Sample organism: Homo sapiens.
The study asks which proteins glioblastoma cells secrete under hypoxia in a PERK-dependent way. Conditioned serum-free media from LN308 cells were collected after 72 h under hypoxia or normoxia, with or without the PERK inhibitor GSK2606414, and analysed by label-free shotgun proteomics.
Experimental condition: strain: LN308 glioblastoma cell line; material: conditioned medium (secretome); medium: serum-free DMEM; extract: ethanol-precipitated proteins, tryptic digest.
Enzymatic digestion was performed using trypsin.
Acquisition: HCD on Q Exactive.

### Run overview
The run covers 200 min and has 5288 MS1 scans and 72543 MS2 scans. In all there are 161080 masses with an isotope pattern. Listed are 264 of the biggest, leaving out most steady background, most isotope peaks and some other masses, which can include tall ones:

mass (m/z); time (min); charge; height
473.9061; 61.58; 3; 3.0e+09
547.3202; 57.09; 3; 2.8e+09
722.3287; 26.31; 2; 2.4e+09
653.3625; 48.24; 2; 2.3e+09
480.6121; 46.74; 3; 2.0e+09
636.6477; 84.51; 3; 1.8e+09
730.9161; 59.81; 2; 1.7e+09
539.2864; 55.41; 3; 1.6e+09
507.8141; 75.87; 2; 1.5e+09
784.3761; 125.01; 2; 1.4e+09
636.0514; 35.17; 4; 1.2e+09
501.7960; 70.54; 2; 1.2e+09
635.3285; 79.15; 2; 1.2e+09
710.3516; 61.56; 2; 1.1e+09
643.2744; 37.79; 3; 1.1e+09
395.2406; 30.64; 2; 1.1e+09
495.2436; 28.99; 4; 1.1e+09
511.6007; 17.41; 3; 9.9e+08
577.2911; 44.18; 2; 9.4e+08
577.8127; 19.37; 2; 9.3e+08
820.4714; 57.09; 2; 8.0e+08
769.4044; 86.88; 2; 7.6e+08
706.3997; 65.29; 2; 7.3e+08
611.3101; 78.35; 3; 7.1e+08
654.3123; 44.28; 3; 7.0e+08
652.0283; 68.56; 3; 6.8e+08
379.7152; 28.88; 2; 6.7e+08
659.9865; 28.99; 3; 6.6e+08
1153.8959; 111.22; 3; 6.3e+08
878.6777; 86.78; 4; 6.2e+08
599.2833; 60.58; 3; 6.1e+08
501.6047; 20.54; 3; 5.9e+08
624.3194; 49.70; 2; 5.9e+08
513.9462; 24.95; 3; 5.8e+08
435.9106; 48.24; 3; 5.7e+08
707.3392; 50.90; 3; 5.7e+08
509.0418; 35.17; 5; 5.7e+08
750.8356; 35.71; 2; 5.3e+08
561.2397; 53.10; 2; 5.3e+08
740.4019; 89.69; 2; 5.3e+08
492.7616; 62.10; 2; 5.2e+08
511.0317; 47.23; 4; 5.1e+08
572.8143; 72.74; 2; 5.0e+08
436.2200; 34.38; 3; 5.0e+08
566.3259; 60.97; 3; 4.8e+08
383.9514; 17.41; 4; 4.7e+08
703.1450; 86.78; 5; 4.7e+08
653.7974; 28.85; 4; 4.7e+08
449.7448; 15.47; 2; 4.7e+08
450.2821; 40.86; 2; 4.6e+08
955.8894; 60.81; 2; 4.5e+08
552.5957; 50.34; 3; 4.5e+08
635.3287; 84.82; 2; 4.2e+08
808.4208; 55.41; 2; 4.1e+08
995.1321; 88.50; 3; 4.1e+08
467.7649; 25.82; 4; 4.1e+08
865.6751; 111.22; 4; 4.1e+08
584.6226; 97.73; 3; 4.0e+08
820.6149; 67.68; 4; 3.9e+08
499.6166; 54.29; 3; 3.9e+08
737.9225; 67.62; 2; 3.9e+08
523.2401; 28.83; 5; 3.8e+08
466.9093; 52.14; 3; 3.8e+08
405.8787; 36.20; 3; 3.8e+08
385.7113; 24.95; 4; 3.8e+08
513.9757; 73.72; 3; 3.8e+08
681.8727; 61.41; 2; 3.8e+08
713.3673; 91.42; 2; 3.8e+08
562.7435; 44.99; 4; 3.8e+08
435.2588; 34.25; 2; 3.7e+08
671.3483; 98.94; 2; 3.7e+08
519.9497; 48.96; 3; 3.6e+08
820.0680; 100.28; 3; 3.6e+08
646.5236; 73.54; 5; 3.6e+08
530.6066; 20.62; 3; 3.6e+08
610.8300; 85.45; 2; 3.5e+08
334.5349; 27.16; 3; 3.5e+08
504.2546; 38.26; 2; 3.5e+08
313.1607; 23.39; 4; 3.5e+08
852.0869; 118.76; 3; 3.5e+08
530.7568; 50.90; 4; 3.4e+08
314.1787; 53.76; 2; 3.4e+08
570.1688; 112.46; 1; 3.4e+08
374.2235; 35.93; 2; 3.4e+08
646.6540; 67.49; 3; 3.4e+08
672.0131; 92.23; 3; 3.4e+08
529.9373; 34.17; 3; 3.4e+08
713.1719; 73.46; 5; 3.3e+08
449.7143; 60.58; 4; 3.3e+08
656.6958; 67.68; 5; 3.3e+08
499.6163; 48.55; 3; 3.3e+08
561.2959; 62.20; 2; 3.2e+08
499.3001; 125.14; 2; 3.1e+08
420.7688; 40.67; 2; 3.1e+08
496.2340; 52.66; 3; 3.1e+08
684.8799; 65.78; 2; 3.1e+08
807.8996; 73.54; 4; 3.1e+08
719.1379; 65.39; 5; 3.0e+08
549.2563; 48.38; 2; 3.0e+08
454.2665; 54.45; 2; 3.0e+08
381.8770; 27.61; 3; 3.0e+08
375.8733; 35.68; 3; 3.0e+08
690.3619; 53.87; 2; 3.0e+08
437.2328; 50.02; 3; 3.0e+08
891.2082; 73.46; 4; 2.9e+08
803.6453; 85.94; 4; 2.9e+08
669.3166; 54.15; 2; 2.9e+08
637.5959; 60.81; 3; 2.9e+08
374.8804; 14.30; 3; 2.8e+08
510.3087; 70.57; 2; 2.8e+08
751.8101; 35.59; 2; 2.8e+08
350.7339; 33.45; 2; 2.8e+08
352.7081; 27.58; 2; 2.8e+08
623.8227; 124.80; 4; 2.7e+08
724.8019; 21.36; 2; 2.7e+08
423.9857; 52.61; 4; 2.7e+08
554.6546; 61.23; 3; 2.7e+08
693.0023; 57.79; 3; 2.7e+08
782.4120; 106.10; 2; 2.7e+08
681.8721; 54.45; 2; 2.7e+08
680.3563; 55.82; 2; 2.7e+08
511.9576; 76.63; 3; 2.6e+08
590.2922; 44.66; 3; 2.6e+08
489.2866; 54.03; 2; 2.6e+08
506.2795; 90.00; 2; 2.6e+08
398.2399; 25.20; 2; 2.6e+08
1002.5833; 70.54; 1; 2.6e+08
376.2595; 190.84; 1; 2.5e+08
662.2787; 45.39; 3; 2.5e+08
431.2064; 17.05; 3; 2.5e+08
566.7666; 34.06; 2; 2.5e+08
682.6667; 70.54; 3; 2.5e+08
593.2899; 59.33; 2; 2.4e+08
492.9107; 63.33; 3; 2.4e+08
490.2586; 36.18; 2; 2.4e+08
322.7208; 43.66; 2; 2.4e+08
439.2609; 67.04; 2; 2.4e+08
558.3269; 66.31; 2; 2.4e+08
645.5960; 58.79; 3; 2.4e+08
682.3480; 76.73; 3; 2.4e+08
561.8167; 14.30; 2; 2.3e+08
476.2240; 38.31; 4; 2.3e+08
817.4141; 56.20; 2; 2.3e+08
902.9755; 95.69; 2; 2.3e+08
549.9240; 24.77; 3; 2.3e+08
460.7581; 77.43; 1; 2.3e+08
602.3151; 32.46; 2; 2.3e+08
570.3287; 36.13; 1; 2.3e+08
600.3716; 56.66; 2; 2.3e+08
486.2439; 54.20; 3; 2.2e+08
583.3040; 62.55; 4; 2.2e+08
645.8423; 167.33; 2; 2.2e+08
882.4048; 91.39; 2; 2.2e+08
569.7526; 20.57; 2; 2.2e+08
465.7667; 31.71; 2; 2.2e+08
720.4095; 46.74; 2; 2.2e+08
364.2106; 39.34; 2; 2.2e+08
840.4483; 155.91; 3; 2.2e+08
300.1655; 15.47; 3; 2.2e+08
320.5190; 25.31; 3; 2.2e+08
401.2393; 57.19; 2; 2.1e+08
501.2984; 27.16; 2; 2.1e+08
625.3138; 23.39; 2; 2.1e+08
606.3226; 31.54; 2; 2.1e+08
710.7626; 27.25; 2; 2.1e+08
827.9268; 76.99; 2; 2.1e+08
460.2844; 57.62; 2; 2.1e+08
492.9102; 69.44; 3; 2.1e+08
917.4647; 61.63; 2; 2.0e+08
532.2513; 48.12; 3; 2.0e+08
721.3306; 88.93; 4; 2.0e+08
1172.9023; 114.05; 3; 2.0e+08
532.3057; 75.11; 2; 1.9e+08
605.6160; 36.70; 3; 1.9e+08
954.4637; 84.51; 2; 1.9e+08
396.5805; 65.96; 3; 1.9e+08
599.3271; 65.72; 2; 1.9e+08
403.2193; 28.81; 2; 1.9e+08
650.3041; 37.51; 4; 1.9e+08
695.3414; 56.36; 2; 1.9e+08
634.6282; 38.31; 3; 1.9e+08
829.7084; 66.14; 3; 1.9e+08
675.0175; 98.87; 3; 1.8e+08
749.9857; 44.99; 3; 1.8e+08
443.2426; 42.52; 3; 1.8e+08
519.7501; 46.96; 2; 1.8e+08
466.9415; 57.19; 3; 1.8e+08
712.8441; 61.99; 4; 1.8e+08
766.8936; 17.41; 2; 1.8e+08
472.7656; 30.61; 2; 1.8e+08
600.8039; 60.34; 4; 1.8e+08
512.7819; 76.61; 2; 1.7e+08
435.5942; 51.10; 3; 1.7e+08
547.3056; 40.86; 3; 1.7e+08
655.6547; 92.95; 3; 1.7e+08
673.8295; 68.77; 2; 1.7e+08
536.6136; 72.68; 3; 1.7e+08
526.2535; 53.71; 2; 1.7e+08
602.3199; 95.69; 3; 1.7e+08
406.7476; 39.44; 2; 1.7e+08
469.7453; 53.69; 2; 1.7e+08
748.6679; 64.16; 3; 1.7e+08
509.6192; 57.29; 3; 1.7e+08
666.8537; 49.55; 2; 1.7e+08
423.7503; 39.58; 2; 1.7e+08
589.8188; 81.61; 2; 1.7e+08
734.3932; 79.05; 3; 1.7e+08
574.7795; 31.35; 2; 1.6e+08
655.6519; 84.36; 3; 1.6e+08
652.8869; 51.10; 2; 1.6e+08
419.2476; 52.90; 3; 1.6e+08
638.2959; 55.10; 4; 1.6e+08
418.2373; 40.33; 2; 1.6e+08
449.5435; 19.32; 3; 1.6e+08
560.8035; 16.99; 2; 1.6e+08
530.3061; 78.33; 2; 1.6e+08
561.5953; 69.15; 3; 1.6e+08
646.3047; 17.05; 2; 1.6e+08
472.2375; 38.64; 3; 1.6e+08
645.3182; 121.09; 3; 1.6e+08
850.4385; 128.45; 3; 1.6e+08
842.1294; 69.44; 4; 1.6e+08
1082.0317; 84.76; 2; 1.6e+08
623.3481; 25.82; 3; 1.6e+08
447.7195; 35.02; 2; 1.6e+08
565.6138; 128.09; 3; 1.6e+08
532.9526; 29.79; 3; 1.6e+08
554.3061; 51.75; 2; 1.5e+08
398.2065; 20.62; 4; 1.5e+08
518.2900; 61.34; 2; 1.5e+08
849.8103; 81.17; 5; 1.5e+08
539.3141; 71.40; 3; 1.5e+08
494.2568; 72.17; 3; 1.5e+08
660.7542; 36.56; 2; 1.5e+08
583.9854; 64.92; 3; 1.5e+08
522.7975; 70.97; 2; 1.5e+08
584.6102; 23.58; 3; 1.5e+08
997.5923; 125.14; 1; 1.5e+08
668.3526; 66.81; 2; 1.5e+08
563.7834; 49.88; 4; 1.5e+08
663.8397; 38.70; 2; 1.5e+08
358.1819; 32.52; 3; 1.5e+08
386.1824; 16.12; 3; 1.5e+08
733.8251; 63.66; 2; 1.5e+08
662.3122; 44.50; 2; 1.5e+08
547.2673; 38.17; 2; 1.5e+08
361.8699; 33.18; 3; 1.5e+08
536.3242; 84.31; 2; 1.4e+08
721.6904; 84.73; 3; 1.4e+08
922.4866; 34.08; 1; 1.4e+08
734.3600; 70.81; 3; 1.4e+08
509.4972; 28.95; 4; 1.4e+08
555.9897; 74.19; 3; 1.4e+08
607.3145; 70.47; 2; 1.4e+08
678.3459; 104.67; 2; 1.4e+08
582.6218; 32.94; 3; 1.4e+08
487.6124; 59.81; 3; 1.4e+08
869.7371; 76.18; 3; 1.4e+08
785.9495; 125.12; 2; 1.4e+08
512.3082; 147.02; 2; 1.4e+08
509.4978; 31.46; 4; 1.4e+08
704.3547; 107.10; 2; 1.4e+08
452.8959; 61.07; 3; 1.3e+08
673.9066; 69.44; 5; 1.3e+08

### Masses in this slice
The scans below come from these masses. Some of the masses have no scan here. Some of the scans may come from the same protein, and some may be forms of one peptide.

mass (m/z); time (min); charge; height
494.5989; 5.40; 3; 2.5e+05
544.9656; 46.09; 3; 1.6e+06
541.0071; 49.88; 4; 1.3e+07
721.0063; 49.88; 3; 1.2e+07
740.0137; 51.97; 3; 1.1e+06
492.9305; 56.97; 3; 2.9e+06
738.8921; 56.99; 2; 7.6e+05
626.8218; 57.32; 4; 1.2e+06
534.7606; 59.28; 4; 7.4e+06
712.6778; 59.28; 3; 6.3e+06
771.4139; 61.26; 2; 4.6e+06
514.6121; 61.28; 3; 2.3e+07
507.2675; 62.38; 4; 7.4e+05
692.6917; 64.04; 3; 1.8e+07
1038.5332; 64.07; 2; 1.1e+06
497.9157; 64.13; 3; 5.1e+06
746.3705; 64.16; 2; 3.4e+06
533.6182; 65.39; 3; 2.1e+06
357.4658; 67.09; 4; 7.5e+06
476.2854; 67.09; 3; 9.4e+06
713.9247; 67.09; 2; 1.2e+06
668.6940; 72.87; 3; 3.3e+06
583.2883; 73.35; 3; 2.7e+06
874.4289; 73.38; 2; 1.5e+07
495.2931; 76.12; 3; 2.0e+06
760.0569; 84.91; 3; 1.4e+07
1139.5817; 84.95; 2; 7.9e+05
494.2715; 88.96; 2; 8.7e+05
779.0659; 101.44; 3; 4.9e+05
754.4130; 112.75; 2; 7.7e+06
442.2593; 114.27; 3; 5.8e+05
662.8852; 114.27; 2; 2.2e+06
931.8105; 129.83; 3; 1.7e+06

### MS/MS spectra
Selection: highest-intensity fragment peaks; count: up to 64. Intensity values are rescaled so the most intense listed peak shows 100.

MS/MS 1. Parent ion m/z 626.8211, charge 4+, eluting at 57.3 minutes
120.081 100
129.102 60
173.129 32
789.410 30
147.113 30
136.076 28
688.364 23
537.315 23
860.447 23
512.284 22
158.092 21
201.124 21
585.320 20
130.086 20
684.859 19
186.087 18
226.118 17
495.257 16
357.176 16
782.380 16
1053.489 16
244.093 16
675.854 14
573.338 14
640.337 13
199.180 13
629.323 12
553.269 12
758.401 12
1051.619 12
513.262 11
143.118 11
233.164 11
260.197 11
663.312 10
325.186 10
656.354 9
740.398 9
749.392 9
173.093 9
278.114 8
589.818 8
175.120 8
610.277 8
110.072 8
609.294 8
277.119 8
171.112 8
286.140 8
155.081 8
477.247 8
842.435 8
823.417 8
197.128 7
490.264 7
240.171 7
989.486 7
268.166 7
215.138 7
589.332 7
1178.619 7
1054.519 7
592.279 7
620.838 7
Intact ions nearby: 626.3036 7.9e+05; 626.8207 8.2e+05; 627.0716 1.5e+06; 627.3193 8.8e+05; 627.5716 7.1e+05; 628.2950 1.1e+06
Ranking:
* [Carbamidomethyl]-GADKTVKGPDGLTAFEATDNQAIK	0.35
* none of these	0.65
Source protein: Myotrophin (MTPN, P58546), if the peptide is right
Fragment ions: imm. F (120.081) | y1-H2O (129.102) | y1-NH3 (130.086) | int. GL-CO (143.118) | y1 (147.113) | int. GP (155.081) | a2 (158.092) | int. GL (171.112) | int. TA (173.093) | int. TV-CO (173.129) | b2 (186.087) | int. LT-H2O (197.128) | int. TV (201.124) | int. LT (215.138) | y2 (260.197) | int. FE (277.119) | int. DGL (286.140) | y5 (573.338) | b12-H2O²⁺ (589.818) | b6 (629.323) | b13-H2O²⁺ (640.337) | b14-H2O²⁺ (675.854) | b14²⁺ (684.859) | y6 (688.364) | b7-NH3 (740.398) | b15-H2O²⁺ (749.392) | b15²⁺ (758.401) | y7 (789.410) | y8-H2O (842.435) | y8 (860.447) | y9 (989.486) | b12-H2O (1178.619)

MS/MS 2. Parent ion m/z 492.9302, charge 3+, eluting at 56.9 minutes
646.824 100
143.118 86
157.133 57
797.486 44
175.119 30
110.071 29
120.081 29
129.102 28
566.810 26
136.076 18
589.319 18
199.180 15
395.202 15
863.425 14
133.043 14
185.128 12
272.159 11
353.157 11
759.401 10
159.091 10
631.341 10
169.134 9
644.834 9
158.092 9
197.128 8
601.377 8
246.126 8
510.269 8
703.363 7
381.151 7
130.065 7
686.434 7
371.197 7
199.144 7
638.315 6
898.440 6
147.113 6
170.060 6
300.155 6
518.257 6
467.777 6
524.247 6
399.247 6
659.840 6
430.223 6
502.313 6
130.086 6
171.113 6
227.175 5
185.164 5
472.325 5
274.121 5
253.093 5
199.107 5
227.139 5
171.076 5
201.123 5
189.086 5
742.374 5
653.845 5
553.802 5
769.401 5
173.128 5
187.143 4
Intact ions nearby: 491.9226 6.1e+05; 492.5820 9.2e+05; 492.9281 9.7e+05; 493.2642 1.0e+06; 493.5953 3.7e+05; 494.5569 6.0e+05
Ranking:
* [Carbamidomethyl]-LEAGDHPVELLAR	0.85
* none of these	0.15
Source protein: SPARC (SPARC, P09486)
Fragment ions: imm. H (110.071) | a1 (143.118) | y1-NH3 (158.092) | b1 (171.113) | y1 (175.119) | a2 (272.159) | b2 (300.155) | b3 (371.197) | int. AGDH (381.151) | y7²⁺ (399.247) | y8²⁺ (467.777) | y4 (472.325) | y10²⁺ (553.802) | y11²⁺ (589.319) | y12-H2O²⁺ (644.834) | y12²⁺ (653.845) | y7 (797.486)

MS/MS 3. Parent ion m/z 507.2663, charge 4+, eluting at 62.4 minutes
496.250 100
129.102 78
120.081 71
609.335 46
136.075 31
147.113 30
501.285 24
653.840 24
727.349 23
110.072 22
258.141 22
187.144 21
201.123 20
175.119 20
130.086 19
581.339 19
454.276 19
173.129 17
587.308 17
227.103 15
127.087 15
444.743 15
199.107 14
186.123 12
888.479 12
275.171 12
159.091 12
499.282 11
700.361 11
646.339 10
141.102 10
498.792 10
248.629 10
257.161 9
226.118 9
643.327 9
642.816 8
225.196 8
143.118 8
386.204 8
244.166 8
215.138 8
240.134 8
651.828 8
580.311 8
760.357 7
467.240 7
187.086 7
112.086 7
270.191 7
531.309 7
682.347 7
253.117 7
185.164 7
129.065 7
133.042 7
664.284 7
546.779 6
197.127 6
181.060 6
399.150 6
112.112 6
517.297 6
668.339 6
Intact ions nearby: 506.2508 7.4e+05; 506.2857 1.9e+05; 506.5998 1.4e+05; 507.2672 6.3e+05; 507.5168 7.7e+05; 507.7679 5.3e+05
Ranking:
* EDLRLPEGDLGK[Carbamidomethyl]EIEQK	0.70
* none of these	0.30
Source protein: Eukaryotic translation initiation factor 5A-1 (EIF5A, P63241) (or a close relative), if the peptide is right
Fragment ions: imm. R-NH3 (112.086) | y1-H2O (129.102) | y1-NH3 (130.086) | y1 (147.113) | b4-H2O²⁺ (248.629) | y2-H2O (257.161) | y2-NH3 (258.141) | y2 (275.171) | y3-H2O (386.204) | int. PEGD (399.150) | y7²⁺ (444.743) | y12³⁺ (467.240) | b4-H2O (496.250) | y8²⁺ (501.285) | y4 (517.297) | y10²⁺ (587.308) | b5-H2O (609.335) | y5 (646.339) | y11²⁺ (651.828) | b12-NH3²⁺ (682.347) | y12²⁺ (700.361) | y7 (888.479)

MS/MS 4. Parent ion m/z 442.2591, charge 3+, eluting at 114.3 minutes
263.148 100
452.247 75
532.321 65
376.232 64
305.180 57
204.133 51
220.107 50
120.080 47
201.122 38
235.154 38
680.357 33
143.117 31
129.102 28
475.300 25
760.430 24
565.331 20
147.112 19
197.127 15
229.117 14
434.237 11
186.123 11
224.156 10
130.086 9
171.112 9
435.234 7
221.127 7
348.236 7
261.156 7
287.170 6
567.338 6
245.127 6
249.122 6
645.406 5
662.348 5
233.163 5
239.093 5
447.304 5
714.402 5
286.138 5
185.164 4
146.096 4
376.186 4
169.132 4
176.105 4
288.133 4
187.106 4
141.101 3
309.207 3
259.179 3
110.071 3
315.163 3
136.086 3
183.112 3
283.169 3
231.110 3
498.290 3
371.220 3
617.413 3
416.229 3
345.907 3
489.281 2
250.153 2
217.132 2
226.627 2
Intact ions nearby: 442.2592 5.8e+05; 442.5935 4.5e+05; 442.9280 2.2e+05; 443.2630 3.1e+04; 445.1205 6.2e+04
Ranking:
* [Delta:H(2)C(2)]-VHLVGIDIFTGK	0.90
Source protein: Eukaryotic translation initiation factor 5A-1 (EIF5A, P63241) (or a close relative)
Fragment ions: imm. H (110.071) | imm. F (120.080) | y1-H2O (129.102) | y1-NH3 (130.086) | int. GI-CO (143.117) | y1 (147.112) | int. GI (171.112) | y2-H2O (186.123) | y2-NH3 (187.106) | int. ID-CO (201.122) | y2 (204.133) | int. FT-CO (221.127) | y4²⁺ (226.627) | int. ID (229.117) | int. FT-H2O (231.110) | int. IF-CO (233.163) | a2 (235.154) | int. FT (249.122) | int. IF (261.156) | b2 (263.148) | y5²⁺ (283.169) | int. GID (286.138) | y3-H2O (287.170) | y3 (305.180) | a3 (348.236) | int. DIF (376.186) | b3 (376.232) | y4-H2O (434.237) | a4 (447.304) | y4 (452.247) | b4 (475.300) | b5 (532.321) | y5 (565.331) | a6 (617.413) | b6 (645.406) | y6-H2O (662.348) | y6 (680.357) | b7 (760.430)

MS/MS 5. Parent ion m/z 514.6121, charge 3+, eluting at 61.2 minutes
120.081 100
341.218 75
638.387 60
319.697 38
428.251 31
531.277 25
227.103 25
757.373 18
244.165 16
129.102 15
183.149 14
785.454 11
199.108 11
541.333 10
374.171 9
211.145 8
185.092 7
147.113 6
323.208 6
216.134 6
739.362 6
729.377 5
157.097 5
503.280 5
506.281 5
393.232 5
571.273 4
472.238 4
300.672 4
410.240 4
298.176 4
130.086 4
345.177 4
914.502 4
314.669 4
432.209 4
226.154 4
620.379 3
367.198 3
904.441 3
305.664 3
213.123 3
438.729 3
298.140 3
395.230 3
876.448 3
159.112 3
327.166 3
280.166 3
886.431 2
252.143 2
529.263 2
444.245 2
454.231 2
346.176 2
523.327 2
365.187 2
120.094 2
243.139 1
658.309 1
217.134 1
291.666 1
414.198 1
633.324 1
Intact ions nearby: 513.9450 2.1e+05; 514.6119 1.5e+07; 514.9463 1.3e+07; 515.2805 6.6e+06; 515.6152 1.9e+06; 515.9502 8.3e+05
Ranking:
* SKESVPEFPLSPPK	0.99
Source protein: Stathmin (STMN1, P16949)
Fragment ions: imm. F (120.081) | y1-H2O (129.102) | y1-NH3 (130.086) | y1 (147.113) | int. SP-CO (157.097) | int. PL-CO (183.149) | int. SP (185.092) | b2-NH3 (199.108) | int. PL (211.145) | b2 (216.134) | y2-H2O (226.154) | int. PE (227.103) | y2 (244.165) | int. PLS-H2O (280.166) | int. PLS (298.176) | b6-H2O²⁺ (305.664) | b6²⁺ (314.669) | y6²⁺ (319.697) | y3-H2O (323.208) | b3-H2O (327.166) | y3 (341.218) | b3 (345.177) | int. PEF (374.171) | y7²⁺ (393.232) | int. PLSP (395.230) | y4-H2O (410.240) | b4-H2O (414.198) | y4 (428.251) | b4 (432.209) | int. KESV (444.245) | a5 (503.280) | y9²⁺ (506.281) | y5-H2O (523.327) | b5 (531.277) | y5 (541.333) | y6-H2O (620.379) | y6 (638.387) | a7 (729.377) | b7-H2O (739.362) | b7 (757.373) | y7 (785.454) | a8 (876.448) | b8-H2O (886.431) | b8 (904.441) | y8 (914.502)

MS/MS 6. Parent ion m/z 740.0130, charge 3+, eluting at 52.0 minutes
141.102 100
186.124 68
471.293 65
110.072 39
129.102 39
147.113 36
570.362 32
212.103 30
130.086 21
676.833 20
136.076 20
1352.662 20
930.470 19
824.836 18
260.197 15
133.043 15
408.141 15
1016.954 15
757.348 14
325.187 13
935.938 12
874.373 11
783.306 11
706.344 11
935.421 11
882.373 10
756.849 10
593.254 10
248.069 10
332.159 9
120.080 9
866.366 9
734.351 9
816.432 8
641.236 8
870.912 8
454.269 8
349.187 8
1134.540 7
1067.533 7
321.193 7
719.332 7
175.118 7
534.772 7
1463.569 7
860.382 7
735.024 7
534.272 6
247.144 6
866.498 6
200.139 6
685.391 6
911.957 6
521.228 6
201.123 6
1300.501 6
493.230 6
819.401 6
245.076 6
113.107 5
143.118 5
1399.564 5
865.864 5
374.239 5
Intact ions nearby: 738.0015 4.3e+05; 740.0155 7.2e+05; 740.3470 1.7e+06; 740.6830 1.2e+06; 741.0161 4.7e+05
Ranking:
* [Carbamidomethyl]-KYEDIC[Carbamidomethyl]PSTHNMDVPNIK	0.65
* K[Carbamidomethyl]YEDIC[Carbamidomethyl]PSTHNMDVPNIK	0.25
Too few site-determining ions to place the modification firmly.
Source protein: Eukaryotic translation initiation factor 5A-1 (EIF5A, P63241) (or a close relative)
Fragment ions under the best match: imm. H (110.072) | y1-H2O (129.102) | y1-NH3 (130.086) | imm. C(cam) (133.043) | imm. Y (136.076) | y1 (147.113) | b1 (186.124) | int. PN (212.103) | int. ED (245.076) | y2 (260.197) | a2 (321.193) | int. PNI (325.187) | b2-NH3 (332.159) | b2 (349.187) | y3 (374.239) | int. YED (408.141) | y4-NH3 (454.269) | y4 (471.293) | int. YEDI (521.228) | y9²⁺ (534.272) | y9²⁺ iso1 (534.772) | y5 (570.362) | b4 (593.254) | y12²⁺ (676.833) | y6 (685.391) | b5 (706.344) | y13²⁺ (756.849) | y13²⁺ iso1 (757.348) | y7 (816.432) | b13²⁺ (824.836) | b14-NH3²⁺ (865.864) | b6 (866.366) | y15²⁺ (870.912) | b14²⁺ (874.373) | y8 (930.470) | y16²⁺ (935.421) | y17²⁺ (1016.954) | y9 (1067.533) | y12 (1352.662)

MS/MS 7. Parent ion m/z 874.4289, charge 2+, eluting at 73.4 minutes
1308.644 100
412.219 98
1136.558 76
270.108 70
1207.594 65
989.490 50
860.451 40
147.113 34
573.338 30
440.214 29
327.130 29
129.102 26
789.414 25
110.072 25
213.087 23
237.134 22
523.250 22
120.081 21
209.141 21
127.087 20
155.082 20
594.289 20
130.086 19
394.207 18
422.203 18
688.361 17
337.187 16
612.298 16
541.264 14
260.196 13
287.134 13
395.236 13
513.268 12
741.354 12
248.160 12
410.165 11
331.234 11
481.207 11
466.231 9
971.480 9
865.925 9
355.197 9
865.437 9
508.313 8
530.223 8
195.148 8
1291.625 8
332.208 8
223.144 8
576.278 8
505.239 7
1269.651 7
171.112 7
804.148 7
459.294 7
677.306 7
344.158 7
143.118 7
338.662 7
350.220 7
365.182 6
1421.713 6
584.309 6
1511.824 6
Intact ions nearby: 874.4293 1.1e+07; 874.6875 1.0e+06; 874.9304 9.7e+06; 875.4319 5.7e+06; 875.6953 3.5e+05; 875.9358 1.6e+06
Ranking:
* GPDGLTAFEATDNQAIK	0.99
Source protein: Myotrophin (MTPN, P58546)
Fragment ions: imm. F (120.081) | a2 (127.087) | y1-H2O (129.102) | y1-NH3 (130.086) | int. GL-CO (143.118) | y1 (147.113) | b2 (155.082) | int. GL (171.112) | int. PD (213.087) | y2 (260.196) | b3 (270.108) | b4 (327.130) | y3 (331.234) | a5 (412.219) | b5-H2O (422.203) | b5 (440.214) | y4 (459.294) | a6 (513.268) | b6-H2O (523.250) | b6 (541.264) | y5 (573.338) | b7-H2O (594.289) | b7 (612.298) | y6 (688.361) | b8-H2O (741.354) | y7 (789.414) | y8 (860.451) | y9-H2O (971.480) | y9 (989.490) | y10 (1136.558) | y11 (1207.594) | y12-NH3 (1291.625) | y12 (1308.644)

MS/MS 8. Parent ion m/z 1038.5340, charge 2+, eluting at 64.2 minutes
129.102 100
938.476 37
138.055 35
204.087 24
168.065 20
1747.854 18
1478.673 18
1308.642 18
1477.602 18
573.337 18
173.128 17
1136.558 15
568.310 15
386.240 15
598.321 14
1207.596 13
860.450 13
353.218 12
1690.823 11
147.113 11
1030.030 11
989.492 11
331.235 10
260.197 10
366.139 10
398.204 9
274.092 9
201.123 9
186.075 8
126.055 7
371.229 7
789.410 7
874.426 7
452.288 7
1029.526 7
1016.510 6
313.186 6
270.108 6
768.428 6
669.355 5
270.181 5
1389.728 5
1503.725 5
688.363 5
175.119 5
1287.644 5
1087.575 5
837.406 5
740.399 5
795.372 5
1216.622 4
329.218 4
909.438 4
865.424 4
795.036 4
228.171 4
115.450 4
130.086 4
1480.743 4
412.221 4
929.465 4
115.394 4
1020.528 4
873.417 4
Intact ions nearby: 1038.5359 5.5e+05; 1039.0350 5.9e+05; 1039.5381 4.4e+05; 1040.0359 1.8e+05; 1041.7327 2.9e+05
Relative to scan 7, this peptide measures about 328.21 Da heavier. The peaks in common include scan 7's y5, y6, y7, y8, y9, y10, y11 and y12. Moved by the same mass: scan 7's b3 to 598.321 (b6 here), b5 to 768.428 (b8 here).
Ranking:
* TVKGPDGLTAFEATDNQAIK	0.99
Source protein: Myotrophin (MTPN, P58546)
Fragment ions: y1-H2O (129.102) | y1-NH3 (130.086) | y1 (147.113) | a2 (173.128) | b2 (201.123) | int. VK (228.171) | y2 (260.197) | int. GPD (270.108) | int. QAI (313.186) | b3 (329.218) | y3 (331.235) | b4 (386.240) | int. KGPD (398.204) | y5 (573.337) | b6 (598.321) | y6 (688.363) | b8 (768.428) | y7 (789.410) | y16-NH3²⁺ (837.406) | y8 (860.450) | y17-H2O²⁺ (865.424) | b17²⁺ (873.417) | y17²⁺ (874.426) | y18-H2O²⁺ (929.465) | y18²⁺ (938.476) | y9 (989.492) | parent-H2O²⁺ (1029.526) | parent-NH3²⁺ (1030.030) | b11 (1087.575) | y10 (1136.558) | y11 (1207.596) | b12 (1216.622) | y12 (1308.642) | b15 (1503.725) | y16 (1690.823) | y17 (1747.854)

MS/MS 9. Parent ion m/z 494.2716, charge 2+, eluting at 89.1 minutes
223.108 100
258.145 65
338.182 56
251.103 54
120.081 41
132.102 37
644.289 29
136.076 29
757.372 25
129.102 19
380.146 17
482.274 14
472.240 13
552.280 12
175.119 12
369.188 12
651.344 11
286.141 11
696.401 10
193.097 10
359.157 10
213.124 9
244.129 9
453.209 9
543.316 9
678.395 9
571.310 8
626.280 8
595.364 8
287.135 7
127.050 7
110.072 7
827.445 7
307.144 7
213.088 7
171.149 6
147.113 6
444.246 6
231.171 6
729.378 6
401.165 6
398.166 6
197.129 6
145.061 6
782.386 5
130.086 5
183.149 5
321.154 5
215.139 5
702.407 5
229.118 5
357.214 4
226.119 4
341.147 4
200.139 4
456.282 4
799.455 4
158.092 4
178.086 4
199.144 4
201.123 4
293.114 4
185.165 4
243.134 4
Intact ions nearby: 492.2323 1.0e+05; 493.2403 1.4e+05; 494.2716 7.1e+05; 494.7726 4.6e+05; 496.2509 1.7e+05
Ranking:
* [Carbamidomethyl]-DIDKDLVI	0.45
* none of these	0.55
Source protein: SPARC (SPARC, P09486), if the peptide is right
Fragment ions: y1 (132.102) | a1 (145.061) | y2 (231.171) | a2 (258.145) | b2 (286.141) | int. IDK (357.214) | int. DKD (359.157) | b3 (401.165) | int. KDLV (456.282) | int. IDKD (472.240) | b5-H2O (626.280) | b5 (644.289) | y6 (702.407) | a6 (729.378) | b6 (757.372)

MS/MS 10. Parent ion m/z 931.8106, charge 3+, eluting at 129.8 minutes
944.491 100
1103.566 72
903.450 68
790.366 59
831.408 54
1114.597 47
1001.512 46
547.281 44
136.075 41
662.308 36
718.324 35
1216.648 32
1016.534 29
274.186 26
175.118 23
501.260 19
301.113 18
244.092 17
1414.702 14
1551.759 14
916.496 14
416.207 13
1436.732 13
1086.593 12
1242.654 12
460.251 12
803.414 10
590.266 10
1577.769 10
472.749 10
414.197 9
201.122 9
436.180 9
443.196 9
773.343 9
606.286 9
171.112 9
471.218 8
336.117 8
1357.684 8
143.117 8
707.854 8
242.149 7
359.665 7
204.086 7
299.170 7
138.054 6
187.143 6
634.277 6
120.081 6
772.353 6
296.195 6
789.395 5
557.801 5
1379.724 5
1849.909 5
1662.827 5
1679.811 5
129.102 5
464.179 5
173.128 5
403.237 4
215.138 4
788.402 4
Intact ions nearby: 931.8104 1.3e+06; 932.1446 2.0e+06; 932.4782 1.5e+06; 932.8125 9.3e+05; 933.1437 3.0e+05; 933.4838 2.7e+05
Ranking:
* [Carbamidomethyl]-RNDFQLIGIQDGYLSLLQDSGEVR	0.65
* none of these	0.35
Source protein: Eukaryotic translation initiation factor 5A-1 (EIF5A, P63241), if the peptide is right
Fragment ions: imm. F (120.081) | imm. Y (136.075) | int. IG-CO (143.117) | int. IG (171.112) | int. LS-CO (173.128) | y1 (175.118) | int. LS (201.122) | int. QL (242.149) | int. QD (244.092) | y2 (274.186) | int. GIQ (299.170) | int. QDG (301.113) | int. DGY (336.117) | b5²⁺ (359.665) | int. GIQD (414.197) | b6²⁺ (416.207) | b3 (443.196) | y4 (460.251) | int. QDGY (464.179) | b7²⁺ (472.749) | b8²⁺ (501.260) | y5 (547.281) | b9²⁺ (557.801) | b4 (590.266) | y6 (662.308) | b12²⁺ (707.854) | b5 (718.324) | y7-H2O (772.353) | y7-NH3 (773.343) | y7 (790.366) | a6 (803.414) | b6 (831.408) | y8 (903.450) | a7 (916.496) | b7 (944.491) | b8 (1001.512) | y9 (1016.534) | y10 (1103.566) | b9 (1114.597) | y11 (1216.648) | b10 (1242.654) | b11 (1357.684) | b12 (1414.702) | y13 (1436.732) | y14 (1551.759) | b13 (1577.769) | y15 (1679.811) | y17 (1849.909)

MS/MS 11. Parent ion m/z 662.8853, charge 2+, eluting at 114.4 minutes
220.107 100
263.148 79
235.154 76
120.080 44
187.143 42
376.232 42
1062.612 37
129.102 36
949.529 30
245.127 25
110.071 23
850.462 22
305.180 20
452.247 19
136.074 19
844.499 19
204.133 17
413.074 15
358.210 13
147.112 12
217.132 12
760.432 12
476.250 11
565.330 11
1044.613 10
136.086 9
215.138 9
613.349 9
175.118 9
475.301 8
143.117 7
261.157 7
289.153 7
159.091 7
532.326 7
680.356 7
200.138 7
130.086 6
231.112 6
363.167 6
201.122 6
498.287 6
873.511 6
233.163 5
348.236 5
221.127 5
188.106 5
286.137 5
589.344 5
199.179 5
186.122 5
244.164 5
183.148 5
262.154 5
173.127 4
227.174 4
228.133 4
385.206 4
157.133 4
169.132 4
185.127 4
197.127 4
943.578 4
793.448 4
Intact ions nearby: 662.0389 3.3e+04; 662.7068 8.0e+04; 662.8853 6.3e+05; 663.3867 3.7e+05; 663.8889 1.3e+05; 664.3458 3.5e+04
Same neutral mass as scan 4, in a different charge state and at about the same time. Shared peaks include scan 4's b5, b7, y1, y2, y3, y4, y5 and y6.
Ranking:
* [Delta:H(2)C(2)]-VHLVGIDIFTGK	0.75
* none of these	0.25
Source protein: Eukaryotic translation initiation factor 5A-1 (EIF5A, P63241) (or a close relative), if the peptide is right
Fragment ions: imm. H (110.071) | imm. F (120.080) | y1-H2O (129.102) | y1-NH3 (130.086) | y1 (147.112) | y2-H2O (186.122) | y2 (204.133) | int. IF-CO (233.163) | a2 (235.154) | int. IF (261.157) | b2 (263.148) | int. GID (286.137) | y3 (305.180) | a3 (348.236) | b3 (376.232) | int. VGID (385.206) | y4 (452.247) | b4 (475.301) | b5 (532.326) | y5 (565.330) | y6 (680.356) | b7 (760.432) | y7 (793.448) | y8 (850.462) | b8 (873.511) | y9 (949.529) | y10 (1062.612)

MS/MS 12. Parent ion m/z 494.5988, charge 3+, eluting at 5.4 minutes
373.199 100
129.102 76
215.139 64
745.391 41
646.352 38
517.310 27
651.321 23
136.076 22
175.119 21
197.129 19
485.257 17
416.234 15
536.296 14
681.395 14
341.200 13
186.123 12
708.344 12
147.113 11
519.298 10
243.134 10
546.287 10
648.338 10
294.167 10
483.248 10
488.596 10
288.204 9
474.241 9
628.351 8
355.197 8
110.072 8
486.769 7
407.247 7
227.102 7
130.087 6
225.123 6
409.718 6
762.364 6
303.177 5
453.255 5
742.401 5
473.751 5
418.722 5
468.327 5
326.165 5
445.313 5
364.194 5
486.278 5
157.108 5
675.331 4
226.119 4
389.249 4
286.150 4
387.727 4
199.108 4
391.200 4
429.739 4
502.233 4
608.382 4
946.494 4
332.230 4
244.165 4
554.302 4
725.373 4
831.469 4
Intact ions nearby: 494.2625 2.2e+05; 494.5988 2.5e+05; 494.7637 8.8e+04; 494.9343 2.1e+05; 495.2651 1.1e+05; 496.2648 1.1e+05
Ranking: not identified

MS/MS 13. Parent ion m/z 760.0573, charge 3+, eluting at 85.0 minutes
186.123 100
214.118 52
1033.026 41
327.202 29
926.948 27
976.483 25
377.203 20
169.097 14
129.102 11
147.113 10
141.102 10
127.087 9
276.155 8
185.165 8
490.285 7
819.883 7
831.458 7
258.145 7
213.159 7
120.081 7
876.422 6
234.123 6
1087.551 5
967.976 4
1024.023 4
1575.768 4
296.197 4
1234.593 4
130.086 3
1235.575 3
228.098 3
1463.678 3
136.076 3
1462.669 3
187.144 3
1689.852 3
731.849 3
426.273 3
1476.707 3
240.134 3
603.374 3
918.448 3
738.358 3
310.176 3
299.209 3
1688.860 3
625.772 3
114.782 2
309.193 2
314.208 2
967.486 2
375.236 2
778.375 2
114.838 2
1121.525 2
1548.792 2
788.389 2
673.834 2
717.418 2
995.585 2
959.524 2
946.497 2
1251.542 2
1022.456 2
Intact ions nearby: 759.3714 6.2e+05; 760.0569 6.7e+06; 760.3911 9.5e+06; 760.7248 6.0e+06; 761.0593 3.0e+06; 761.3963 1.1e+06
Ranking:
* NVLVTLYERDEDNNLLTEK	0.99
Source protein: SPARC (SPARC, P09486)
Fragment ions: y1-H2O (129.102) | y1-NH3 (130.086) | imm. Y (136.076) | y1 (147.113) | int. VL-CO (185.165) | a2 (186.123) | int. VL (213.159) | b2 (214.118) | y2-H2O (258.145) | y2 (276.155) | int. LVT-H2O (296.197) | a3 (299.209) | b3-H2O (309.193) | b3-NH3 (310.176) | int. LVT (314.208) | b3 (327.202) | y3 (377.203) | b4 (426.273) | y4 (490.285) | y5 (603.374) | y11²⁺ (673.834) | y6 (717.418) | y12²⁺ (738.358) | y13²⁺ (819.883) | y7 (831.458) | y14²⁺ (876.422) | y15²⁺ (926.948) | y16-H2O²⁺ (967.486) | y16-NH3²⁺ (967.976) | y16²⁺ (976.483) | y17-H2O²⁺ (1024.023) | y17²⁺ (1033.026)

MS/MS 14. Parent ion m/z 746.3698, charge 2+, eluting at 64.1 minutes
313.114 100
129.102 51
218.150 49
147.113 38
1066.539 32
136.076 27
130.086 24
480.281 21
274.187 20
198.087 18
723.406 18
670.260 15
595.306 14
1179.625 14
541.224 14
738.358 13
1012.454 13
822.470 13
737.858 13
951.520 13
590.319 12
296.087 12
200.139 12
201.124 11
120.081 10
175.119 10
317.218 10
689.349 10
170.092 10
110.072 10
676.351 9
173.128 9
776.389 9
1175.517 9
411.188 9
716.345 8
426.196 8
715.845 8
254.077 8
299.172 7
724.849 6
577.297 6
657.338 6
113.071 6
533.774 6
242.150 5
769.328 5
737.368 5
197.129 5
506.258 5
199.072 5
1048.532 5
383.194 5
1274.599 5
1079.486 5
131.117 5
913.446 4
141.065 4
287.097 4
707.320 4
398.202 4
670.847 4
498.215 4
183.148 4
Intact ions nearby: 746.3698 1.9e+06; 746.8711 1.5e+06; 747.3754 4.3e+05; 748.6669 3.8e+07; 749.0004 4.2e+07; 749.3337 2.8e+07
Ranking:
* [Delta:H(2)C(2)]-NGDLDEVKDYVAK	0.90
Source protein: Myotrophin (MTPN, P58546)
Fragment ions: a1 (113.071) | y1-H2O (129.102) | y1-NH3 (130.086) | imm. Y (136.076) | b1 (141.065) | y1 (147.113) | a2 (170.092) | b2 (198.087) | y2-H2O (200.139) | y2-NH3 (201.124) | y2 (218.150) | b3-NH3 (296.087) | b3 (313.114) | y3 (317.218) | a4 (398.202) | b4 (426.196) | y4 (480.281) | b9-NH3²⁺ (498.215) | int. VKDY (506.258) | y9²⁺ (533.774) | b5 (541.224) | y5-H2O (577.297) | y10²⁺ (590.319) | y5 (595.306) | b6 (670.260) | y12²⁺ (676.351) | y6 (723.406) | parent-H2O²⁺ (737.368) | parent-NH3²⁺ (737.858) | parent-NH3²⁺ iso1 (738.358) | b7 (769.328) | y7 (822.470) | y8 (951.520) | b9 (1012.454) | y9-H2O (1048.532) | y9 (1066.539) | b10 (1175.517) | y10 (1179.625) | b11 (1274.599)

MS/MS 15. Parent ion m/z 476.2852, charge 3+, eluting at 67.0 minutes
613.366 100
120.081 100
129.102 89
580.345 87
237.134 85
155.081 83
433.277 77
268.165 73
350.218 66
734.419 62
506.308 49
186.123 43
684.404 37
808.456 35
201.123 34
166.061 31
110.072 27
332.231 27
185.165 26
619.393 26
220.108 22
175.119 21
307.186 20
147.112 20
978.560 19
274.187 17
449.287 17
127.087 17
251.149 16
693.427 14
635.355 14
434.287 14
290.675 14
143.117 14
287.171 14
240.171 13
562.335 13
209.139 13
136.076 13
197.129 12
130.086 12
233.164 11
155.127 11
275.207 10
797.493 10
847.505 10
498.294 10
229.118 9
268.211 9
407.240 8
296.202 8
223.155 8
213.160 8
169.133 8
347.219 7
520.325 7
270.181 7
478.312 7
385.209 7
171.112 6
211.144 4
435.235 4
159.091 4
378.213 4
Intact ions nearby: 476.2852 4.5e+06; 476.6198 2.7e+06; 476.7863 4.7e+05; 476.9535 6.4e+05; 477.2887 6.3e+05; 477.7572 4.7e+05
Ranking:
* VHLVGIDIFTGKK	0.99
Source protein: Eukaryotic translation initiation factor 5A-1 (EIF5A, P63241) (or a close relative)
Fragment ions: imm. H (110.072) | imm. F (120.081) | y1-H2O (129.102) | y1-NH3 (130.086) | int. GI-CO (143.117) | y1 (147.112) | int. GI (171.112) | int. LV-CO (185.165) | int. GK (186.123) | int. ID-CO (201.123) | a2 (209.139) | int. LV (213.160) | int. HL-CO (223.155) | int. ID (229.118) | b2 (237.134) | int. HL (251.149) | int. LVG (270.181) | y2 (275.207) | int. TGK (287.171) | y5²⁺ (290.675) | y3 (332.231) | y6²⁺ (347.219) | b3 (350.218) | int. VGID (385.209) | int. HLVG (407.240) | y4 (433.277) | b4 (449.287) | a5 (478.312) | b5 (506.308) | y5-H2O (562.335) | y5 (580.345) | b6 (619.393) | y6 (693.427) | b7 (734.419) | y7 (808.456) | b8 (847.505) | y9 (978.560)

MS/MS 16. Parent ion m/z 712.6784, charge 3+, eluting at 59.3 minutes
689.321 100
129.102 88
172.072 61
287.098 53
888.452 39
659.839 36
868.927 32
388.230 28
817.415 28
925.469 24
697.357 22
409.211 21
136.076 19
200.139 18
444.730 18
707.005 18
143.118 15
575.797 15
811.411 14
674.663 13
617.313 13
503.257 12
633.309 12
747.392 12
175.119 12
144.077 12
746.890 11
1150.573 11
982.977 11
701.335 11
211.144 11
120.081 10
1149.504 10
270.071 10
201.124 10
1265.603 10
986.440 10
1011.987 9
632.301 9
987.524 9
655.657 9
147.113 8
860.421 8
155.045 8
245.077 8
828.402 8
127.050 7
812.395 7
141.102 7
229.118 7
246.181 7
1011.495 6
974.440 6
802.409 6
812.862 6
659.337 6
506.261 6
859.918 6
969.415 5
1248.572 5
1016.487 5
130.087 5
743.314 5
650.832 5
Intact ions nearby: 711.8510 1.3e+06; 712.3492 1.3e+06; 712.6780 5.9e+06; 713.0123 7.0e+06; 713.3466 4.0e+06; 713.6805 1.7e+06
Ranking:
* NGDLDEVKDYVAKGEDVNR	0.99
Source protein: Myotrophin (MTPN, P58546)
Fragment ions: imm. Y (136.076) | a2 (144.077) | b2-NH3 (155.045) | b2 (172.072) | y1 (175.119) | int. AK (200.139) | int. DL-CO (201.124) | int. DL (229.118) | int. DE (245.077) | b3-NH3 (270.071) | b3 (287.098) | y3 (388.230) | y7²⁺ (409.211) | y8²⁺ (444.730) | y4 (503.257) | int. VKDY (506.261) | y10²⁺ (575.797) | y16³⁺ (617.313) | y5 (632.301) | y11²⁺ (633.309) | y17³⁺ (655.657) | y18³⁺ (674.663) | y6 (689.321) | y12²⁺ (697.357) | parent-NH3³⁺ (707.005) | b7 (743.314) | y13²⁺ (746.890) | y13²⁺ iso1 (747.392) | y14-H2O²⁺ (802.409) | y14²⁺ (811.411) | y7 (817.415) | y15-H2O²⁺ (859.918) | y15-H2O²⁺ iso1 (860.421) | y15²⁺ (868.927) | y8 (888.452) | y16²⁺ (925.469) | b9-NH3 (969.415) | y17²⁺ (982.977) | b9 (986.440) | y9 (987.524) | y18²⁺ (1011.495) | b10 (1149.504) | y10 (1150.573) | b11 (1248.572) | y11 (1265.603)

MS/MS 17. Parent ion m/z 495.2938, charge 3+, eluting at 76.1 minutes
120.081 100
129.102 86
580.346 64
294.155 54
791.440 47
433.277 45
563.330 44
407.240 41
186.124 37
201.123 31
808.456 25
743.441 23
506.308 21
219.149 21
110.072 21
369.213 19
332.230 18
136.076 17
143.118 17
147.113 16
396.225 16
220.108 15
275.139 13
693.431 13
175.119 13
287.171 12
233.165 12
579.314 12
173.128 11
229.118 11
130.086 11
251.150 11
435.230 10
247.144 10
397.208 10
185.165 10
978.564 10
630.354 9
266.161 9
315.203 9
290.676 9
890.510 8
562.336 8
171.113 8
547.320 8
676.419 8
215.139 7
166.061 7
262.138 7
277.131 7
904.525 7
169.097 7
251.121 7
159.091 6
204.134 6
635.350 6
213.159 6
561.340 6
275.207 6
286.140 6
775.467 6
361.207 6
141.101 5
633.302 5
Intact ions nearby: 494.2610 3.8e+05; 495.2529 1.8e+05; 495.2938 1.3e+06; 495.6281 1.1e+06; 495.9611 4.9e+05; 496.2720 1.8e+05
Compared with scan 15, this peptide measures about 57.03 Da heavier. The peaks in common include that scan's y2, y3, y4, y5, y5²⁺, y6, y7 and y9. Shifted by that mass: that scan's b2 to 294.155, b3 to 407.240, b4 to 506.308, b5 to 563.330, b6 to 676.419.
Ranking:
* [Carbamidomethyl]-VHLVGIDIFTGKK	0.55
* VH[Carbamidomethyl]LVGIDIFTGKK	0.20
* none of these	0.25
Too few site-determining ions to place the modification firmly.
Source protein: Eukaryotic translation initiation factor 5A-1 (EIF5A, P63241) (or a close relative), if the peptide is right
Fragment ions under the best match: imm. H (110.072) | imm. F (120.081) | a1 (129.102) | y1-NH3 (130.086) | int. GI-CO (143.118) | y1 (147.113) | int. GI (171.113) | int. LV-CO (185.165) | int. GK (186.124) | int. ID-CO (201.123) | int. LV (213.159) | int. ID (229.118) | int. HL (251.150) | a2 (266.161) | y2 (275.207) | int. GID (286.140) | int. TGK (287.171) | y5²⁺ (290.676) | b2 (294.155) | y3-NH3 (315.203) | y3 (332.230) | b7²⁺ (396.225) | b3 (407.240) | y4 (433.277) | b4 (506.308) | y5-H2O (562.336) | b5 (563.330) | y5 (580.346) | b6 (676.419) | y6 (693.431) | b7 (791.440) | y7 (808.456) | b8 (904.525) | y9 (978.564)

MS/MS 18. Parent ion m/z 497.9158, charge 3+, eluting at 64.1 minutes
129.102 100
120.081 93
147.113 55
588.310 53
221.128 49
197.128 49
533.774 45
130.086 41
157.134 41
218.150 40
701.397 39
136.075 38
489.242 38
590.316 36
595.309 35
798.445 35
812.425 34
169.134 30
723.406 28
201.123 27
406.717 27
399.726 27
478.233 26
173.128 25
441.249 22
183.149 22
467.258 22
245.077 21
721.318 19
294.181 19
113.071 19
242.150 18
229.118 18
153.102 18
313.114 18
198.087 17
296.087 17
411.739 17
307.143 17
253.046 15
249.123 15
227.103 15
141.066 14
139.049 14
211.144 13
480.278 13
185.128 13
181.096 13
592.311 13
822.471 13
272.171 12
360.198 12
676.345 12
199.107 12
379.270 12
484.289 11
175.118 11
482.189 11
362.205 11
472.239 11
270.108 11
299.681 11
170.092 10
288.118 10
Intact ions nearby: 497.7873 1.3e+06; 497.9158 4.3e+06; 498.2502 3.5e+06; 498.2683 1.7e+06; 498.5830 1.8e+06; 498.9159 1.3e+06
Same neutral mass as scan 14, in a different charge state and at about the same time. The peaks in common include that scan's y2, y4, y5, y6, y7, y9²⁺, y10²⁺ and y12²⁺.
Ranking:
* [Delta:H(2)C(2)]-NGDLDEVKDYVAK	0.85
* none of these	0.15
Source protein: Myotrophin (MTPN, P58546)
Fragment ions: a1 (113.071) | y1-H2O (129.102) | y1-NH3 (130.086) | imm. Y (136.075) | b1 (141.066) | y1 (147.113) | a2 (170.092) | b2 (198.087) | y2-NH3 (201.123) | y2 (218.150) | b3-NH3 (296.087) | b3 (313.114) | y6²⁺ (362.205) | y7²⁺ (411.739) | y8-H2O²⁺ (467.258) | int. DEVK (472.239) | y4 (480.278) | y9²⁺ (533.774) | y10²⁺ (590.316) | y5 (595.309) | y12²⁺ (676.345) | y6 (723.406) | y7 (822.471)

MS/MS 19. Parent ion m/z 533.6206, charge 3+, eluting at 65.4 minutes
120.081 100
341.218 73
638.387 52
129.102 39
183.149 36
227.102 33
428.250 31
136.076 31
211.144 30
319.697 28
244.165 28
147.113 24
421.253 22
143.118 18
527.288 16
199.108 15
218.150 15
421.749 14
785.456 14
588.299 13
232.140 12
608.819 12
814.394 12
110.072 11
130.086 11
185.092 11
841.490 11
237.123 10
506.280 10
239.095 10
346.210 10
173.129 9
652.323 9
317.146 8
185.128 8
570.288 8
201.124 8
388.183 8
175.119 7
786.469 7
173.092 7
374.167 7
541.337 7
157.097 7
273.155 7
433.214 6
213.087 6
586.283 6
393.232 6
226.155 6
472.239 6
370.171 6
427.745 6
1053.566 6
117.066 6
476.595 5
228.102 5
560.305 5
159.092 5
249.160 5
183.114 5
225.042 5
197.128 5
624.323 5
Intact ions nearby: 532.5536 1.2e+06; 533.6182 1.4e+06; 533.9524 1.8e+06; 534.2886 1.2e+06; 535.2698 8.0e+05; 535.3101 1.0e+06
Ranking:
* [Carbamidomethyl]-SKESVPEFPLSPPK	0.40
* SK[Carbamidomethyl]ESVPEFPLSPPK	0.25
* none of these	0.35
Too few site-determining ions to place the modification firmly.
Source protein: Stathmin (STMN1, P16949), if the peptide is right
Fragment ions under the best match: a1 (117.066) | imm. F (120.081) | y1-H2O (129.102) | y1-NH3 (130.086) | y1 (147.113) | int. SP-CO (157.097) | int. LS-CO (173.129) | int. LS-H2O (183.114) | int. PL-CO (183.149) | int. SP (185.092) | int. VP (197.128) | int. PE-CO (199.108) | int. LS (201.124) | int. PL (211.144) | y2-H2O (226.155) | int. PE (227.102) | y2 (244.165) | b2 (273.155) | y6²⁺ (319.697) | y3 (341.218) | y7²⁺ (393.232) | y4 (428.250) | y9²⁺ (506.280) | y5 (541.337) | a5 (560.305) | b5-H2O (570.288) | b5 (588.299) | y6 (638.387) | y7 (785.456) | b7 (814.394)

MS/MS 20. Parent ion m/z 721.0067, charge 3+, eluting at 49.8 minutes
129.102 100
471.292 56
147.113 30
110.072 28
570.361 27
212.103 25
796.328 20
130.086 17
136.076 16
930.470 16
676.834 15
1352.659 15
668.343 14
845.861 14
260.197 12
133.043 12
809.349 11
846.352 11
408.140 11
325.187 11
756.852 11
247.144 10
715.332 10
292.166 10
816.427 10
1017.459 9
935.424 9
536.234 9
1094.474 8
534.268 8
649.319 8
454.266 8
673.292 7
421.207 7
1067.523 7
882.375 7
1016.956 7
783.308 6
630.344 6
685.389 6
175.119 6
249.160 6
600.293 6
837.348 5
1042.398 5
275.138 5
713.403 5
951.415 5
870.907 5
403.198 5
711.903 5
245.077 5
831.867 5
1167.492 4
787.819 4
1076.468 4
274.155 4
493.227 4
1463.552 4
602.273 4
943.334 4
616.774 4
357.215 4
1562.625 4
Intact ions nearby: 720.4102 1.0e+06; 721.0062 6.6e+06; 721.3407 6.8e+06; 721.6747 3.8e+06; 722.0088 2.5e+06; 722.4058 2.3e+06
Ranking:
* KYEDIC[Carbamidomethyl]PSTHNMDVPNIK	0.99
Source protein: Eukaryotic translation initiation factor 5A-1 (EIF5A, P63241) (or a close relative)
Fragment ions: imm. H (110.072) | y1-H2O (129.102) | y1-NH3 (130.086) | imm. C(cam) (133.043) | imm. Y (136.076) | y1 (147.113) | int. PN (212.103) | int. ED (245.077) | y2 (260.197) | b2-H2O (274.155) | b2-NH3 (275.138) | b2 (292.166) | int. PNI (325.187) | y3-NH3 (357.215) | b3-H2O (403.198) | int. YED (408.140) | b3 (421.207) | y4-NH3 (454.266) | y4 (471.292) | y9²⁺ (534.268) | b4 (536.234) | y5 (570.361) | b5 (649.319) | b11²⁺ (673.292) | y12²⁺ (676.834) | y6 (685.389) | parent-NH3³⁺ (715.332) | y13²⁺ (756.852) | b13-NH3²⁺ (787.819) | b13²⁺ (796.328) | b6 (809.349) | y7 (816.427) | b14-NH3²⁺ (837.348) | b14²⁺ (845.861) | y15²⁺ (870.907) | y8 (930.470) | y16²⁺ (935.424) | b16²⁺ (951.415) | y17²⁺ (1016.956) | y17²⁺ iso1 (1017.459) | y9 (1067.523) | b9-H2O (1076.468) | b9 (1094.474) | y12 (1352.659)

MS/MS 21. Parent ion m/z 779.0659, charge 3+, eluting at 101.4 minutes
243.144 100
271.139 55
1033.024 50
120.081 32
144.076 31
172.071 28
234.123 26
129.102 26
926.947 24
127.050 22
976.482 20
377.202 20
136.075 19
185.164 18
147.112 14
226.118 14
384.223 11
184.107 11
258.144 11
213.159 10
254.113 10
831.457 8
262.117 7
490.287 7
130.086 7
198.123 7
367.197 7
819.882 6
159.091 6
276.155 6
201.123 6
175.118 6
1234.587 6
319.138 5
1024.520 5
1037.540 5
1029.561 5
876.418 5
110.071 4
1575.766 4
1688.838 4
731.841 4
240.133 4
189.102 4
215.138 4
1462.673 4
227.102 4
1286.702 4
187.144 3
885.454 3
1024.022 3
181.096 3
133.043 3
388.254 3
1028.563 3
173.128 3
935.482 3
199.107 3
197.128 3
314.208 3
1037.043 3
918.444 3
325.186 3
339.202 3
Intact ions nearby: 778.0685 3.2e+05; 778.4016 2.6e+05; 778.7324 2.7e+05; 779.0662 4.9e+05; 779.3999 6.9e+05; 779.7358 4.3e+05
Relative to scan 13, the neutral mass is about 57.03 Da heavier. Shared peaks include that scan's y3, y4, y7, y13²⁺, y14²⁺, y15²⁺, y16²⁺ and y17²⁺. Moved by the same mass: that scan's b2 to 271.139, b3 to 384.223.
Ranking:
* [Carbamidomethyl]-NVLVTLYERDEDNNLLTEK	0.75
* none of these	0.25
Source protein: SPARC (SPARC, P09486), if the peptide is right
Fragment ions: y1-H2O (129.102) | y1-NH3 (130.086) | imm. Y (136.075) | a1 (144.076) | y1 (147.112) | b1 (172.071) | int. VT-CO (173.128) | int. VL-CO (185.164) | int. TL-CO (187.144) | int. TL-H2O (197.128) | int. VT (201.123) | int. VL (213.159) | int. TL (215.138) | a2 (243.144) | b2-NH3 (254.113) | y2-H2O (258.144) | b2 (271.139) | y2 (276.155) | int. LVT (314.208) | b3-NH3 (367.197) | y3 (377.202) | b3 (384.223) | y4 (490.287) | y13²⁺ (819.882) | y7 (831.457) | y14²⁺ (876.418) | y15²⁺ (926.947) | y16²⁺ (976.482) | y17-H2O²⁺ (1024.022) | y17-H2O²⁺ iso1 (1024.520) | y17²⁺ (1033.024)

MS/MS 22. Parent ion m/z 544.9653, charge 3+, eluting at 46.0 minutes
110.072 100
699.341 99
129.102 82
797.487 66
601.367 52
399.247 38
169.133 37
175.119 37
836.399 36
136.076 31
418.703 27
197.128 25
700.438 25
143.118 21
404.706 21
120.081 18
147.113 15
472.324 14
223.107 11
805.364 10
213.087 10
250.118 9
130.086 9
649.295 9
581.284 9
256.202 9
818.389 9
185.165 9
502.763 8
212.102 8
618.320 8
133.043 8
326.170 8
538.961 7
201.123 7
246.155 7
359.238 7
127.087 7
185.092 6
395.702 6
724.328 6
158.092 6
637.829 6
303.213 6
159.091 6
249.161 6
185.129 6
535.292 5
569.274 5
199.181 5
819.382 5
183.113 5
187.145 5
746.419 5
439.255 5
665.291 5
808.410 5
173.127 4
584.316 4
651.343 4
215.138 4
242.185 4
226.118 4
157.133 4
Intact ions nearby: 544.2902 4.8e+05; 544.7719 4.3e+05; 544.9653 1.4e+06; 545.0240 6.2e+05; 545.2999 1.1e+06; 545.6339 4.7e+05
Compared with scan 2, the neutral mass is about 156.11 Da heavier. Recurring here: scan 2's y1, y4, y7 and y7²⁺.
Ranking:
* [Carbamidomethyl]-RLEAGDHPVELLAR	0.50
* RLE[Carbamidomethyl]AGDHPVELLAR	0.05
* none of these	0.45
Too few site-determining ions to place the modification firmly.
Source protein: SPARC (SPARC, P09486), if the peptide is right
Fragment ions under the best match: imm. H (110.072) | int. LA-CO (157.133) | y1-NH3 (158.092) | int. PV-CO (169.133) | y1 (175.119) | int. LA (185.129) | int. PV (197.128) | y2 (246.155) | int. PVE (326.170) | y3 (359.238) | y7²⁺ (399.247) | b7²⁺ (418.703) | int. PVEL (439.255) | y4 (472.324) | parent-H2O³⁺ (538.961) | b10²⁺ (581.284) | b5 (584.316) | y5 (601.367) | b11²⁺ (637.829) | b6 (699.341) | y6 (700.438) | y7 (797.487) | a7 (808.410) | b7-H2O (818.389) | b7-NH3 (819.382) | b7 (836.399)

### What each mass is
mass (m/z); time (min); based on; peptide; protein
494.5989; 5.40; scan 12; unknown; -
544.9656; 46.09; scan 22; [Carbamidomethyl]-RLEAGDHPVELLAR (uncertain); SPARC, if the peptide is right
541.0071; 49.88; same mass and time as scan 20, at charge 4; KYEDIC[Carbamidomethyl]PSTHNMDVPNIK; EIF5A (or a close relative)
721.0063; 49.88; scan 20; KYEDIC[Carbamidomethyl]PSTHNMDVPNIK; EIF5A (or a close relative)
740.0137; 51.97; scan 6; [Carbamidomethyl]-KYEDIC[Carbamidomethyl]PSTHNMDVPNIK (site uncertain); EIF5A (or a close relative)
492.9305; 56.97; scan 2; [Carbamidomethyl]-LEAGDHPVELLAR; SPARC
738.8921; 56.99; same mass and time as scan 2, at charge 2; [Carbamidomethyl]-LEAGDHPVELLAR; SPARC
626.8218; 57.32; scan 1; [Carbamidomethyl]-GADKTVKGPDGLTAFEATDNQAIK (only a guess); MTPN, if the peptide is right
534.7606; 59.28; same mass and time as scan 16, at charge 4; NGDLDEVKDYVAKGEDVNR; MTPN
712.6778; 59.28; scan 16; NGDLDEVKDYVAKGEDVNR; MTPN
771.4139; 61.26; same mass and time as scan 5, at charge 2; SKESVPEFPLSPPK; STMN1
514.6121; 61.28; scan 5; SKESVPEFPLSPPK; STMN1
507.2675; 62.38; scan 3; EDLRLPEGDLGK[Carbamidomethyl]EIEQK (uncertain); EIF5A (or a close relative), if the peptide is right
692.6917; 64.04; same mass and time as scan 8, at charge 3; TVKGPDGLTAFEATDNQAIK; MTPN
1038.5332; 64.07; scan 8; TVKGPDGLTAFEATDNQAIK; MTPN
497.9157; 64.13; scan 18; [Delta:H(2)C(2)]-NGDLDEVKDYVAK; MTPN
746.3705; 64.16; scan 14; [Delta:H(2)C(2)]-NGDLDEVKDYVAK; MTPN
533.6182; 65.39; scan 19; [Carbamidomethyl]-SKESVPEFPLSPPK (only a guess); STMN1, if the peptide is right
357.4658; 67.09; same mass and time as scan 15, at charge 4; VHLVGIDIFTGKK; EIF5A (or a close relative)
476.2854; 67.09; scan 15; VHLVGIDIFTGKK; EIF5A (or a close relative)
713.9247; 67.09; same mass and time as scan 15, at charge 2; VHLVGIDIFTGKK; EIF5A (or a close relative)
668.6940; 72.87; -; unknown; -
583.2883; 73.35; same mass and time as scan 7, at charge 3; GPDGLTAFEATDNQAIK; MTPN
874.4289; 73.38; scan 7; GPDGLTAFEATDNQAIK; MTPN
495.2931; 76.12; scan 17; [Carbamidomethyl]-VHLVGIDIFTGKK (uncertain); EIF5A (or a close relative), if the peptide is right
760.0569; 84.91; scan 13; NVLVTLYERDEDNNLLTEK; SPARC
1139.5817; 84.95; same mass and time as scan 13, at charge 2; NVLVTLYERDEDNNLLTEK; SPARC
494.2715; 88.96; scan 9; [Carbamidomethyl]-DIDKDLVI (only a guess); SPARC, if the peptide is right
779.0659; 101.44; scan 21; [Carbamidomethyl]-NVLVTLYERDEDNNLLTEK (uncertain); SPARC, if the peptide is right
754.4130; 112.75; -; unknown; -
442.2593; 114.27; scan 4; [Delta:H(2)C(2)]-VHLVGIDIFTGK; EIF5A (or a close relative)
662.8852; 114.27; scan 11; [Delta:H(2)C(2)]-VHLVGIDIFTGK (uncertain); EIF5A (or a close relative), if the peptide is right
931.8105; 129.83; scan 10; [Carbamidomethyl]-RNDFQLIGIQDGYLSLLQDSGEVR (uncertain); EIF5A, if the peptide is right

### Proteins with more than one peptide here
- Scans 2 and 13: 2 peptides of SPARC (SPARC, P09486). These scans cover residues 173-191 and 206-218 of its 303 residues. Scans 9, 21 and 22 may belong here too.
- Scans 4, 6, 15 and 20: 3 peptides of Eukaryotic translation initiation factor 5A-1 (EIF5A, P63241). These scans cover residues 56-85 of its 154 residues. Each could also come from a close relative. Scans 3, 10, 11 and 17 may belong here too.
- Scans 7, 8, 14, 16 and 18: 4 peptides of Myotrophin (MTPN, P58546). These scans cover residues 12-30 and 95-114 of its 118 residues. Scan 1 may belong here too.